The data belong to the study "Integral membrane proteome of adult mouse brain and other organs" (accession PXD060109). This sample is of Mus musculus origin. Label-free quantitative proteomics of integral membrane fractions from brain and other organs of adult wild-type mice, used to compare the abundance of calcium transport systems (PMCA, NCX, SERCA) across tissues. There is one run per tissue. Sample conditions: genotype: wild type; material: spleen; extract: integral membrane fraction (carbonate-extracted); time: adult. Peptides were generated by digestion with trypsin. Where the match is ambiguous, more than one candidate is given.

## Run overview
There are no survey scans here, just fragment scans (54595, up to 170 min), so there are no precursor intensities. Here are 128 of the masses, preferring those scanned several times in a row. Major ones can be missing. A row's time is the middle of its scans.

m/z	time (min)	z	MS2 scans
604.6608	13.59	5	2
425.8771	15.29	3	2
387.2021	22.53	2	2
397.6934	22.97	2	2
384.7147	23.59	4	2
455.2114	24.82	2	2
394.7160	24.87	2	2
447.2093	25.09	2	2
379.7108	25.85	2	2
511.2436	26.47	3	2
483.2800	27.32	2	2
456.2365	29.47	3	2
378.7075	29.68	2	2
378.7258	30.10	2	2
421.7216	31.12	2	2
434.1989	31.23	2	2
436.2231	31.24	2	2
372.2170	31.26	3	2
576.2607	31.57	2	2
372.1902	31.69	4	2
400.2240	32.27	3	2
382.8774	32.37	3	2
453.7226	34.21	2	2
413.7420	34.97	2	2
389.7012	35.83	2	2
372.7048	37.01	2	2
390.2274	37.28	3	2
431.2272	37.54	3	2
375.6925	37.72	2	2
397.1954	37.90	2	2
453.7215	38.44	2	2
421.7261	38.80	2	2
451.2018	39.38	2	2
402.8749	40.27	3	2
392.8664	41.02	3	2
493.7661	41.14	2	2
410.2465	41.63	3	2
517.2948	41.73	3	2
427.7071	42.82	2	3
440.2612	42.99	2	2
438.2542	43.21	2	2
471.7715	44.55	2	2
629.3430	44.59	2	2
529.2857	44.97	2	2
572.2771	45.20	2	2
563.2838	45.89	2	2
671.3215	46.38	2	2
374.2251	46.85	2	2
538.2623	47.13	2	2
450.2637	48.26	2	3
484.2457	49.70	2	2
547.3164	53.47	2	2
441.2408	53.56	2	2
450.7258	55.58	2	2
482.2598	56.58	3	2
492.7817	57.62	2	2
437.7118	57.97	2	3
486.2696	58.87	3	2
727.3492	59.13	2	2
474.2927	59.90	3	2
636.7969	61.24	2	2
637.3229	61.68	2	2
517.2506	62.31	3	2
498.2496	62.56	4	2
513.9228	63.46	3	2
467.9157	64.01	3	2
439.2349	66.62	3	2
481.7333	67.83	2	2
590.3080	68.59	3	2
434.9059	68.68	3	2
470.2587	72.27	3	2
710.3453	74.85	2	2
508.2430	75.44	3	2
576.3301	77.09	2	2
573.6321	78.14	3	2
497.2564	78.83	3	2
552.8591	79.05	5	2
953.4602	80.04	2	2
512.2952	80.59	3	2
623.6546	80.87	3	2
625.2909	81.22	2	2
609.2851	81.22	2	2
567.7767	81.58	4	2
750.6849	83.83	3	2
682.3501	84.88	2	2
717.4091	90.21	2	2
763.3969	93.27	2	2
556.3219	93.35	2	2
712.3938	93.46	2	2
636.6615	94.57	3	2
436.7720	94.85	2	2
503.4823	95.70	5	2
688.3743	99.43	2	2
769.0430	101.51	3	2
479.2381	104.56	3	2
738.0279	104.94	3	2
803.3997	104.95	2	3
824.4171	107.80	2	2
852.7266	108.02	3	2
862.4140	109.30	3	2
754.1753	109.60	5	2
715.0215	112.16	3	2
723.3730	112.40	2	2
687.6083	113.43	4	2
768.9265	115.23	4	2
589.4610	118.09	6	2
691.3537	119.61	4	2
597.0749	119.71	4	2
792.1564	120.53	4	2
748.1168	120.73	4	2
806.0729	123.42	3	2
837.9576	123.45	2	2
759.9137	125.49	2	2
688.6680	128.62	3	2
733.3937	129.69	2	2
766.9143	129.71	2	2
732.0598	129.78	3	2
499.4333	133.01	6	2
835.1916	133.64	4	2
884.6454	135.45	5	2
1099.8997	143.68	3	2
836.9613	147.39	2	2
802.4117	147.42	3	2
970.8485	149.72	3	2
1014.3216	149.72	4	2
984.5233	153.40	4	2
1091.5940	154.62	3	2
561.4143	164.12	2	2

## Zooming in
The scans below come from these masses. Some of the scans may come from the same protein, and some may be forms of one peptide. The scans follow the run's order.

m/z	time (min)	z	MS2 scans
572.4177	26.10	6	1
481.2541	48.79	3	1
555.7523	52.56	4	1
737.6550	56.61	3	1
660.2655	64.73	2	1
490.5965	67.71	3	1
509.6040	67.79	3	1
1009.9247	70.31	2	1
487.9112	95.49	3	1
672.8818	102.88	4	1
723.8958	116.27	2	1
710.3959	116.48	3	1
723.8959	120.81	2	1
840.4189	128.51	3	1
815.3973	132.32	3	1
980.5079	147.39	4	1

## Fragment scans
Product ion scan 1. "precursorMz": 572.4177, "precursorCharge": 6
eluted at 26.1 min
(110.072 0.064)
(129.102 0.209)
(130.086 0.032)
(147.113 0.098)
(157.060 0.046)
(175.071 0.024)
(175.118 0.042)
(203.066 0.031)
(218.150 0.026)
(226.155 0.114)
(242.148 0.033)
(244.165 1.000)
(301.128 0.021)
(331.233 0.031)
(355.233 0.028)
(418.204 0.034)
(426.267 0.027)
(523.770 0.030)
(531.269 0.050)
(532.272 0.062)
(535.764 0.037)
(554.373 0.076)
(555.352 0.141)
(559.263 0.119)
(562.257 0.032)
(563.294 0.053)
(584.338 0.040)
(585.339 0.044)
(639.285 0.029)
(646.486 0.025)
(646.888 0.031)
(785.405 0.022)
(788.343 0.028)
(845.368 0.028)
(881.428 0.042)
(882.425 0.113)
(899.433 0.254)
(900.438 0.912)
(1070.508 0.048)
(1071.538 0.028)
Top candidate: none found

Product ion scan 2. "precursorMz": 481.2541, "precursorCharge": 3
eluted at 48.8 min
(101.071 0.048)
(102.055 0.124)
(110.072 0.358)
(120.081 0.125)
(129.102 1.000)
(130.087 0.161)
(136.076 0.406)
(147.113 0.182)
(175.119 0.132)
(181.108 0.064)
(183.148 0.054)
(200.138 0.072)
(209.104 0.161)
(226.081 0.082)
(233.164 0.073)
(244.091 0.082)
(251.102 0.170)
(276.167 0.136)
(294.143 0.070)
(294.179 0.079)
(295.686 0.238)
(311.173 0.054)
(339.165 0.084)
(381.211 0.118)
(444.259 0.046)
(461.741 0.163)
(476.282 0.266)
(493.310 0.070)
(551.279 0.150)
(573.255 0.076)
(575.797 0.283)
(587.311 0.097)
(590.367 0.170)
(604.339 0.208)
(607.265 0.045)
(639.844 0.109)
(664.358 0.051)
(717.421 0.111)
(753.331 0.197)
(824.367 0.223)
Top candidate: YKLDC(+57.02)RTSLSAK (prob. 90%)
Assigned peaks: 129.102 = y1-18, 130.087 = y1-17, 136.076 = Y immonium, 147.113 = y1, 200.138 = y2-18, 461.741 = y8^2, 575.797 = y10^2, 639.844 = y11^2

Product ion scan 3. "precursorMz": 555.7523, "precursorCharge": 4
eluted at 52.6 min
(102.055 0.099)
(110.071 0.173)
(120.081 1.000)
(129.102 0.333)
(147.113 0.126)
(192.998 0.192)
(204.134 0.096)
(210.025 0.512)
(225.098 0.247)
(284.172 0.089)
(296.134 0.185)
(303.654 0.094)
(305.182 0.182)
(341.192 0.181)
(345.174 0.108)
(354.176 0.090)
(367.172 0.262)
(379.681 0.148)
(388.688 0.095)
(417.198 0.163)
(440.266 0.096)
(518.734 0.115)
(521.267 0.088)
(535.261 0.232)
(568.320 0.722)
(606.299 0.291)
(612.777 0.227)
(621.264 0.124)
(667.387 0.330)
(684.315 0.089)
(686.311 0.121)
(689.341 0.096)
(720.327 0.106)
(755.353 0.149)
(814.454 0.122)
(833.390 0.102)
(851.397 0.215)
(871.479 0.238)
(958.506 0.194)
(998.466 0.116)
Top candidate: TKSC(+57.02)SGVEFSTSGHAYTDTGK (prob. 99%)
Assigned peaks: 102.055 = E immonium, 110.071 = H immonium, 120.081 = F immonium, 129.102 = y1-18, 147.113 = y1, 204.134 = y2, 305.182 = y3, 518.734 = y10^2, 612.777 = y12^2, 621.264 = b6, 684.315 = y6, 686.311 = y13^2, 720.327 = b7, 755.353 = y7

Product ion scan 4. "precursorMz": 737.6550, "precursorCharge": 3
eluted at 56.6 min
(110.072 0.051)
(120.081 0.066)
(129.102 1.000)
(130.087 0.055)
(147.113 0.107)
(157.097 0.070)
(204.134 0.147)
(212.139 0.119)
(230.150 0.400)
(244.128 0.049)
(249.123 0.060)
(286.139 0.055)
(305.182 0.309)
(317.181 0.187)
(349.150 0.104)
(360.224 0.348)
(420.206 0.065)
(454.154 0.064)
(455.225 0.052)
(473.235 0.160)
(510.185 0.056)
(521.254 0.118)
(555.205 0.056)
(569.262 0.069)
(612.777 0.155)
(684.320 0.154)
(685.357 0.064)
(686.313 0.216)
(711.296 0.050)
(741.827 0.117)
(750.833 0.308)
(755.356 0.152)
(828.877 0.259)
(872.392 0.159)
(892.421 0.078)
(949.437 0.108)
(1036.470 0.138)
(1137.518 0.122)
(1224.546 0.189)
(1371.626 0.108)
Compared with scan 3, this peptide measures about 9.04 Da lighter. Shared peaks include scan 3's y1, y2, y3, y6, y7, y12^2 and y13^2. Moved by the same mass: that scan's b7 to 711.296.
Top candidate: TKSC(+47.98)SGVEFSTSGHAYTDTGK (prob. 90%)
Assigned peaks: 110.072 = H immonium, 120.081 = F immonium, 129.102 = y1-18, 130.087 = y1-17, 147.113 = y1, 157.097 = internal-GV, 204.134 = y2, 212.139 = b2-18, 230.150 = b2, 244.128 = internal-SGV, 286.139 = internal-GVE, 305.182 = y3, 317.181 = b3, 420.206 = y4, 521.254 = y5, 555.205 = b5, 569.262 = y11^2, 612.777 = y12^2, 684.320 = y6, 686.313 = y13^2, 711.296 = b7, 741.827 = y14-18^2, 750.833 = y14^2, 755.356 = y7, 828.877 = y16^2, 872.392 = y17^2, 892.421 = y8, 949.437 = y9, 1036.470 = y10, 1137.518 = y11, 1224.546 = y12, 1371.626 = y13

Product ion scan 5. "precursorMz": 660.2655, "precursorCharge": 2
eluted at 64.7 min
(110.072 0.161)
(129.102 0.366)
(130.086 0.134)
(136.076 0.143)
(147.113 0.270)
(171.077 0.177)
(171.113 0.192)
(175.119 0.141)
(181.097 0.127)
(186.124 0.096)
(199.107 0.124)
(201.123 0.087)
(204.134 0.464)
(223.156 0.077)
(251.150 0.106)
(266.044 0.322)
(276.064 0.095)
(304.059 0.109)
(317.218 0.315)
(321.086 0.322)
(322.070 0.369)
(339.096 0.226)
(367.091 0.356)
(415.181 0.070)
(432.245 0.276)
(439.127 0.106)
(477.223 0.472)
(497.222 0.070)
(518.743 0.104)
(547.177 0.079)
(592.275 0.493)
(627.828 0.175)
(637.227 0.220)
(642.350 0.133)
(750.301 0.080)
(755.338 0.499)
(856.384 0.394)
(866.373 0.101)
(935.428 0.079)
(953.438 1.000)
Top candidate: C(+47.98)NTPTYC(+57.02)DLGK (prob. 85%)
Assigned peaks: 129.102 = y1-18, 130.086 = y1-17, 136.076 = Y immonium, 147.113 = y1, 171.113 = internal-LG, 181.097 = internal-TP-18, 186.124 = y2-18, 199.107 = internal-TP, 204.134 = y2, 266.044 = b2, 276.064 = internal-C(+57.02)D, 317.218 = y3, 339.096 = a3, 367.091 = b3, 432.245 = y4, 439.127 = internal-YC(+57.02)D, 477.223 = y8^2, 518.743 = y9-18^2, 547.177 = b5-18, 592.275 = y5, 637.227 = internal-PTYC(+57.02)D, 755.338 = y6, 856.384 = y7, 935.428 = y8-18, 953.438 = y8

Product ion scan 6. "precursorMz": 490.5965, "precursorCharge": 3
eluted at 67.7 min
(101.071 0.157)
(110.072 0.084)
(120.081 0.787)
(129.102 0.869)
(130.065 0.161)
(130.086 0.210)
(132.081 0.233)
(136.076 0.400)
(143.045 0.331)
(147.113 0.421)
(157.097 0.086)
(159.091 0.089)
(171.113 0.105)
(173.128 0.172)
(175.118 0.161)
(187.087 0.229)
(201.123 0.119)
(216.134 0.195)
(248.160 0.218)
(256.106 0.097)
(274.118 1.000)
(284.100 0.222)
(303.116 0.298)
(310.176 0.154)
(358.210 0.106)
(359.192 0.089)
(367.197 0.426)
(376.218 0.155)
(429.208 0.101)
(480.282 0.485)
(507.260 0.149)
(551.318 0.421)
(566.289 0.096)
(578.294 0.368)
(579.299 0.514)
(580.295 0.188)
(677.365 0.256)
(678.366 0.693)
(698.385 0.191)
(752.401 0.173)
Top candidate: SKLSQNNFALGYK (prob. 99%)
Assigned peaks: 101.071 = Q immonium, 120.081 = F immonium, 129.102 = y1-18, 130.086 = y1-17, 136.076 = Y immonium, 147.113 = y1, 216.134 = b2, 310.176 = y2, 367.197 = y3, 480.282 = y4, 551.318 = y5, 698.385 = y6
Likely co-fragmented peptide: DWVAMQTK, 2+, precursor 489.74. Ions: 248.160 = y2, 376.218 = y3, 507.260 = y4, 578.294 = y5, 677.365 = y6

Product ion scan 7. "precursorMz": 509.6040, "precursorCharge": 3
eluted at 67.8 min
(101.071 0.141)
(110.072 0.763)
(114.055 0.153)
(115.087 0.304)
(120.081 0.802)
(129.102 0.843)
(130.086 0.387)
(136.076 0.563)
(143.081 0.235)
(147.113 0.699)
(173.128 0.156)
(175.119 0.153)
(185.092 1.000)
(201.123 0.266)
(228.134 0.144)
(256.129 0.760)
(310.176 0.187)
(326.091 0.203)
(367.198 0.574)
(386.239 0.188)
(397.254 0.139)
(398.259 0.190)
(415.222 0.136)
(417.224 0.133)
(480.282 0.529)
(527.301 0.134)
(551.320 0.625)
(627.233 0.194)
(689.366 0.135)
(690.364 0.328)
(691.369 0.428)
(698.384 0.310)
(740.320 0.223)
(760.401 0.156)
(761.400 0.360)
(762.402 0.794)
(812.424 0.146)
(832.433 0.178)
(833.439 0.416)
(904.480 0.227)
Top candidate: (+57.02)-SKLSQNNFALGYK (prob. 40%); or SK(+57.02)LSQNNFALGYK (prob. 35%)
Same sequence; the site is what is uncertain.
Assigned peaks, taking the likeliest candidate: 101.071 = Q immonium, 120.081 = F immonium, 129.102 = y1-18, 130.086 = y1-17, 136.076 = Y immonium, 147.113 = y1, 173.128 = internal-LS-28, 201.123 = internal-LS, 228.134 = b4-18^2, 256.129 = b2-17, 310.176 = y2, 367.198 = y3, 386.239 = b3, 480.282 = y4, 551.320 = y5, 698.384 = y6, 812.424 = y7

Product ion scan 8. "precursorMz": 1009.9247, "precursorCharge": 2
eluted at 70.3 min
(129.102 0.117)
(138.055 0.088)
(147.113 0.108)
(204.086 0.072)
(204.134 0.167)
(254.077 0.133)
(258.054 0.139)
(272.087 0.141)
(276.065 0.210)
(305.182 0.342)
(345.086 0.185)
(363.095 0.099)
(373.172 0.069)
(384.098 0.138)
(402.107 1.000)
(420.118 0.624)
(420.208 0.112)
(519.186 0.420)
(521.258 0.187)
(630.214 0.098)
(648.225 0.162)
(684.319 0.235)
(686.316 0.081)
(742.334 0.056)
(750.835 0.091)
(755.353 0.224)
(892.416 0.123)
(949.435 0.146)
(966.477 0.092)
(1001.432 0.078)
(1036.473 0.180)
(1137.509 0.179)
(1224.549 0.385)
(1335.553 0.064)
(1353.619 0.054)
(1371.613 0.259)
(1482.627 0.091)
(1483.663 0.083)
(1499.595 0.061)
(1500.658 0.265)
Compared with scan 3, this peptide measures about 201.15 Da lighter. Shared peaks include that scan's y1, y2, y3, y6, y7 and y13^2. Shifted by that mass: that scan's b6 to 420.118 (b4 here), b7 to 519.186 (b5 here).
Top candidate: (+27.99)-SC(+57.02)SGVEFSTSGHAYTDTGK (prob. 90%)
Assigned peaks: 129.102 = y1-18, 147.113 = y1, 204.134 = y2, 258.054 = b2-18, 276.065 = b2, 305.182 = y3, 345.086 = b3-18, 363.095 = b3, 373.172 = internal-SGVE, 402.107 = b4-18, 420.118 = b4, 420.208 = y4, 519.186 = b5, 521.258 = y5, 630.214 = b6-18, 648.225 = b6, 684.319 = y6, 686.316 = y13^2, 750.835 = y14^2, 755.353 = y7, 892.416 = y8, 949.435 = y9, 1036.473 = y10, 1137.509 = y11, 1224.549 = y12, 1353.619 = y13-18, 1371.613 = y13, 1500.658 = y14

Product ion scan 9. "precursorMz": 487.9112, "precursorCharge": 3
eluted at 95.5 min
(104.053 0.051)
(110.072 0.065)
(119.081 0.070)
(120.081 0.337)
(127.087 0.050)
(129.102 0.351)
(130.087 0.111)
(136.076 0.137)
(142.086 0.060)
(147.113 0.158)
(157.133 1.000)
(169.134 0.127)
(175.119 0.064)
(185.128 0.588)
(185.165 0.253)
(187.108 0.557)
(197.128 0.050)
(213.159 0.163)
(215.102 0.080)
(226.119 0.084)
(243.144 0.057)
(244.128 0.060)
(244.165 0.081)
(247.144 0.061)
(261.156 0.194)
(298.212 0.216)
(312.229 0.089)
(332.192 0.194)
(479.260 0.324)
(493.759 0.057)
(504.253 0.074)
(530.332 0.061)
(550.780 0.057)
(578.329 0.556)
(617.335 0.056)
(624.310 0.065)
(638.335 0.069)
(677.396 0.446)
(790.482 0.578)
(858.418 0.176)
Top candidate: DVFNKGYGFGMVK (prob. 99%)
Assigned peaks: 104.053 = M immonium, 120.081 = F immonium, 129.102 = y1-18, 130.087 = y1-17, 136.076 = Y immonium, 147.113 = y1, 187.108 = a2, 215.102 = b2, 493.759 = y9^2, 550.780 = y10^2, 624.310 = y11^2, 638.335 = y6, 858.418 = y8
Likely co-fragmented peptide: AILVVFANK, 2+, precursor 487.81. Ions: 185.128 = b2, 261.156 = y2, 298.212 = b3, 332.192 = y3, 479.260 = y4, 578.329 = y5, 677.396 = y6, 790.482 = y7

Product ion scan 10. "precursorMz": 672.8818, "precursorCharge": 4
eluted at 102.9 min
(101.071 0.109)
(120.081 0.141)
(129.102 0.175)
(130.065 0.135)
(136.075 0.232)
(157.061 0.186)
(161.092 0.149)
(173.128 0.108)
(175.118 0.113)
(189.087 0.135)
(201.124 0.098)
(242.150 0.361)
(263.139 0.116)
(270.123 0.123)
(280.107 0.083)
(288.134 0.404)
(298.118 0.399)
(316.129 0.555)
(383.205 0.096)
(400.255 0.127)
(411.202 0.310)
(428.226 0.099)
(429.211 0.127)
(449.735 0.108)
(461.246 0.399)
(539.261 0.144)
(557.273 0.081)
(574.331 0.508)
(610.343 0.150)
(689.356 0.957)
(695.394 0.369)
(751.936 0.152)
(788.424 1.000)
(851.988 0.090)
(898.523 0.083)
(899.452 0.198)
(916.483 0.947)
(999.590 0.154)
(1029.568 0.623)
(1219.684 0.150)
Top candidate: TSLSAKVNNASLIGLGYTQTLRPGVK (prob. 90%)
Assigned peaks: 101.071 = Q immonium, 129.102 = y1-18, 136.075 = Y immonium, 161.092 = a2, 189.087 = b2, 400.255 = y4, 449.735 = b9-17^2, 610.343 = y11^2, 695.394 = y13^2, 751.936 = y14^2, 851.988 = y16^2, 999.590 = y9, 1219.684 = y11
Likely co-fragmented peptide: EWLQVDLGTQR, 2+, precursor 672.85. Ions: 175.118 = y1, 316.129 = b2, 429.211 = b3, 461.246 = y4, 557.273 = b4, 574.331 = y5, 689.356 = y6, 788.424 = y7, 916.483 = y8, 1029.568 = y9

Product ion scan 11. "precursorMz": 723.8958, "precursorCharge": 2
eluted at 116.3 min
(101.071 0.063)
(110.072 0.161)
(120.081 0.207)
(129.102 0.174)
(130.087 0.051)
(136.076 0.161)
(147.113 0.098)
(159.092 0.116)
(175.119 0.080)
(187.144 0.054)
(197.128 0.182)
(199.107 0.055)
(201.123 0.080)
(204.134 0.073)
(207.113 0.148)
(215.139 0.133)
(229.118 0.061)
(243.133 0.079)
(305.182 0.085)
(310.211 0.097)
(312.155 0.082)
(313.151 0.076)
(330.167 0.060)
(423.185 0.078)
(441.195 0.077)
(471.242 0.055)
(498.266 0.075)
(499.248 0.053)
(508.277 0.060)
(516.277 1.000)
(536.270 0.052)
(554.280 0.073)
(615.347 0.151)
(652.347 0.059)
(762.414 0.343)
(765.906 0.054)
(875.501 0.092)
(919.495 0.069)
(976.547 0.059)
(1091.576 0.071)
Top candidate: (+27.99)-LTLDTIFVPNTGK (prob. 25%)
Assigned peaks: 120.081 = F immonium, 129.102 = y1-18, 130.087 = y1-17, 147.113 = y1, 197.128 = internal-VP, 201.123 = internal-LD-28, 204.134 = y2, 215.139 = a2, 229.118 = internal-LD, 243.133 = b2, 305.182 = y3, 312.155 = internal-TLD-18, 313.151 = internal-PNT, 330.167 = internal-TLD, 471.242 = b4, 498.266 = y5-18, 499.248 = y5-17, 516.277 = y5, 554.280 = b5-18, 615.347 = y6, 762.414 = y7, 875.501 = y8, 976.547 = y9, 1091.576 = y10

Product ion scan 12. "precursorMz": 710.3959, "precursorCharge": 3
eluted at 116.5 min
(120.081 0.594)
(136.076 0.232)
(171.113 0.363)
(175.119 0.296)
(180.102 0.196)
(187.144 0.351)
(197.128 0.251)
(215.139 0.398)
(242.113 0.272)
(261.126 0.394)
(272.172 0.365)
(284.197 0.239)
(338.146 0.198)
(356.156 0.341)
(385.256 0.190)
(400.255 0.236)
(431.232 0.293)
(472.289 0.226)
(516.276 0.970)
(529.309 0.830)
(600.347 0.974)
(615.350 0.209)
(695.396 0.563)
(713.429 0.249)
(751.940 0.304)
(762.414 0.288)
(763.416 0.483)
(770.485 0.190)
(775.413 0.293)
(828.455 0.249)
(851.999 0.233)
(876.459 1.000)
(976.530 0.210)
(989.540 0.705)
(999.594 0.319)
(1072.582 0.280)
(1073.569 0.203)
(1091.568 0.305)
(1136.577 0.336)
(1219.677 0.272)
Top candidate: (+27.99)-VNNASLIGLGYTQTLRPGVK (prob. 35%)
Assigned peaks: 136.076 = Y immonium, 242.113 = b2, 284.197 = internal-LIG, 338.146 = b3-18, 356.156 = b3, 400.255 = y4, 695.396 = y13^2, 751.940 = y14^2, 770.485 = y7, 851.999 = y16^2, 999.594 = y9, 1219.677 = y11

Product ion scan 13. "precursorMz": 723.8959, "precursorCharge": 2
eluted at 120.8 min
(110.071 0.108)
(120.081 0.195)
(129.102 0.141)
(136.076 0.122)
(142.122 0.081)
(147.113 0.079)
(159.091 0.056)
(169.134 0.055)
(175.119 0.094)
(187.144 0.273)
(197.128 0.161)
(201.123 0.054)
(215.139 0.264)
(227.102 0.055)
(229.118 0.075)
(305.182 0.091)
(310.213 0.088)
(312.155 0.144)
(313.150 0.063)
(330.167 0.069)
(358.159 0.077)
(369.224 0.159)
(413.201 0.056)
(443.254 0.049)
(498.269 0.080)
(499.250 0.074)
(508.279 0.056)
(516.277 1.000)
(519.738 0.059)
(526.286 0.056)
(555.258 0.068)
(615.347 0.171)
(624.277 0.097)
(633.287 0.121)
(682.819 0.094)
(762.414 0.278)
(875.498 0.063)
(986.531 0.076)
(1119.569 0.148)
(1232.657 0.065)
Top candidate: LTLDT(+27.99)IFVPNTGK (prob. 90%)
Assigned peaks: 120.081 = F immonium, 129.102 = y1-18, 147.113 = y1, 187.144 = a2, 197.128 = b2-18, 201.123 = internal-LD-28, 215.139 = b2, 229.118 = internal-LD, 305.182 = y3, 310.213 = b3-18, 312.155 = internal-TLD-18, 313.150 = internal-PNT, 330.167 = internal-TLD, 358.159 = internal-LDT(+27.99), 443.254 = b4, 498.269 = y5-18, 499.250 = y5-17, 516.277 = y5, 615.347 = y6, 762.414 = y7, 875.498 = y8, 986.531 = y9-18, 1119.569 = y10, 1232.657 = y11

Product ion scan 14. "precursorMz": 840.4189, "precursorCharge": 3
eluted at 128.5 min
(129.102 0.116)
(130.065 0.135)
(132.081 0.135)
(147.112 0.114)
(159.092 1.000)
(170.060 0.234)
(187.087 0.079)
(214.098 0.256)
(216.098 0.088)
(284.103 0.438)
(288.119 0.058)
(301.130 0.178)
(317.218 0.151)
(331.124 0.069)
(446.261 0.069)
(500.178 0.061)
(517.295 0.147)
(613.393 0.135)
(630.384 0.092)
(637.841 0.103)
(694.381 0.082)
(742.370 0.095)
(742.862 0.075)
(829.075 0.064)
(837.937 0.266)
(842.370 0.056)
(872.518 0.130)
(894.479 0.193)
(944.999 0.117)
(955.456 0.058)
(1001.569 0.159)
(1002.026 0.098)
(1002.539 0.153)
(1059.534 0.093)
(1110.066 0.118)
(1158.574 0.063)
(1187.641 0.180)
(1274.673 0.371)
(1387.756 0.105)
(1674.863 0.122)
Top candidate: WNTDNTLGTEISWENKLAEGLK (prob. 99%)
Assigned peaks: 129.102 = y1-18, 147.112 = y1, 159.092 = W immonium, 216.098 = internal-NT, 284.103 = b2-17, 288.119 = internal-GTE, 301.130 = b2, 317.218 = y3, 331.124 = internal-NTD, 446.261 = y4, 500.178 = b4-17, 517.295 = y5, 630.384 = y6, 637.841 = y11^2, 694.381 = y12^2, 837.937 = y15^2, 872.518 = y8, 894.479 = y16^2, 944.999 = y17^2, 1001.569 = y9, 1002.026 = y18^2, 1059.534 = y19^2, 1110.066 = y20^2, 1158.574 = y21-17^2, 1187.641 = y10, 1274.673 = y11, 1387.756 = y12, 1674.863 = y15

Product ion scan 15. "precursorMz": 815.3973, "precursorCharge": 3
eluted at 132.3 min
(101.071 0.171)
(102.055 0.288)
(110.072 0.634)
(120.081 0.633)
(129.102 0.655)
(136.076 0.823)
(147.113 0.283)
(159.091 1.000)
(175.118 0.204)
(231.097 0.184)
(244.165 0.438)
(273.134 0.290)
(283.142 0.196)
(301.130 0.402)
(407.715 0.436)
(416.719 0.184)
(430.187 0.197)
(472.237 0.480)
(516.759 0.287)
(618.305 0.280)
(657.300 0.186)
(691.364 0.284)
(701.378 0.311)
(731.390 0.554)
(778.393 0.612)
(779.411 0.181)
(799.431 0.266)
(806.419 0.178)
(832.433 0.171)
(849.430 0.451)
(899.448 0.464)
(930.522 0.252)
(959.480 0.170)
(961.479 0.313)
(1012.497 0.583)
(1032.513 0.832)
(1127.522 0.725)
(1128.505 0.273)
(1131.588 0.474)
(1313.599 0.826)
Top candidate: HYFIGITEAVWDYASGTEEKK (prob. 99%)
Assigned peaks: 102.055 = E immonium, 110.072 = H immonium, 120.081 = F immonium, 129.102 = y1-18, 136.076 = Y immonium, 147.113 = y1, 159.091 = W immonium, 231.097 = internal-TE, 273.134 = a2, 301.130 = b2, 407.715 = b7-18^2, 416.719 = b7^2, 430.187 = b3-18, 472.237 = b8-18^2, 516.759 = b9^2, 618.305 = b5, 657.300 = y11^2, 691.364 = y6, 731.390 = b6, 778.393 = y7, 832.433 = b7, 849.430 = y8, 961.479 = b8, 1012.497 = y9, 1032.513 = b9, 1127.522 = y10, 1131.588 = b10, 1313.599 = y11

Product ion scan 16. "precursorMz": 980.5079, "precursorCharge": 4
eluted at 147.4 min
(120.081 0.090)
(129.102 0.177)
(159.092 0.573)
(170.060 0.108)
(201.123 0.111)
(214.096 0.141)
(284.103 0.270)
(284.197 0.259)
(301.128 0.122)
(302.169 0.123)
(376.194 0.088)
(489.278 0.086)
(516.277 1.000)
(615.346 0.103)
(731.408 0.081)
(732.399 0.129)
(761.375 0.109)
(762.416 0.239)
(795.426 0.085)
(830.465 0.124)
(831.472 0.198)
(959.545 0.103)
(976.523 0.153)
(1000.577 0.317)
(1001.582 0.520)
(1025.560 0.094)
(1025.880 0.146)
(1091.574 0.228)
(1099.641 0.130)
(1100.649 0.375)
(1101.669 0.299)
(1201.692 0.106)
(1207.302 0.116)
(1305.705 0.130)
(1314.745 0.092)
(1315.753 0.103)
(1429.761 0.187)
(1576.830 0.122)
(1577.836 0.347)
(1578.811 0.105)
Relative to scan 13, this peptide measures about 2472.23 Da heavier. The peaks in common include that scan's y5, y6 and y7.
Top candidate: WNTDNTLGTEISWENKLAEGLKLTLDTIFVPNTGK (prob. 60%)
Assigned peaks: 120.081 = F immonium, 129.102 = y1-18, 159.092 = W immonium, 284.103 = b2-17, 301.128 = b2, 516.277 = y5, 615.346 = y6, 762.416 = y7, 1025.560 = y28^3, 1091.574 = y10, 1305.705 = y12

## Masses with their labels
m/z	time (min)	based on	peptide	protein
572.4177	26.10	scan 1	unassigned	-
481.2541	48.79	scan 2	YKLDC(+57.02)RTSLSAK	Vdac3
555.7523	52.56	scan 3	TKSC(+57.02)SGVEFSTSGHAYTDTGK	Vdac3
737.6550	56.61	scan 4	TKSC(+47.98)SGVEFSTSGHAYTDTGK	Vdac3
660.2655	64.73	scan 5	C(+47.98)NTPTYC(+57.02)DLGK	Vdac3
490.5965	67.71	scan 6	SKLSQNNFALGYK	Vdac3
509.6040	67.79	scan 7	(+57.02)-SKLSQNNFALGYK (only a guess)	Vdac3, if the peptide is right
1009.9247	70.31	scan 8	(+27.99)-SC(+57.02)SGVEFSTSGHAYTDTGK	Vdac3
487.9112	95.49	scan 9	DVFNKGYGFGMVK	Vdac3
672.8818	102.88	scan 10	TSLSAKVNNASLIGLGYTQTLRPGVK	Vdac3
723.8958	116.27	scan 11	(+27.99)-LTLDTIFVPNTGK (only a guess)	Vdac3, if the peptide is right
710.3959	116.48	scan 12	(+27.99)-VNNASLIGLGYTQTLRPGVK (only a guess)	Vdac3, if the peptide is right
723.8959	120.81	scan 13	LTLDT(+27.99)IFVPNTGK	Vdac3
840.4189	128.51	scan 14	WNTDNTLGTEISWENKLAEGLK	Vdac3
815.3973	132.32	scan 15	HYFIGITEAVWDYASGTEEKK	Cp
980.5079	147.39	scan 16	WNTDNTLGTEISWENKLAEGLKLTLDTIFVPNTGK (uncertain)	Vdac3, if the peptide is right

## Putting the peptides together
- Scans 2, 3, 4, 5, 6, 8, 9, 10, 13 and 14: 9 peptides of Non-selective voltage-gated ion channel VDAC3 (Vdac3, Q60931). These scans cover residues 2-12, 16-28, 33-53, 75-109, 162-174 and 225-256 of its 283 residues. Scans 7, 11, 12 and 16 may belong here too.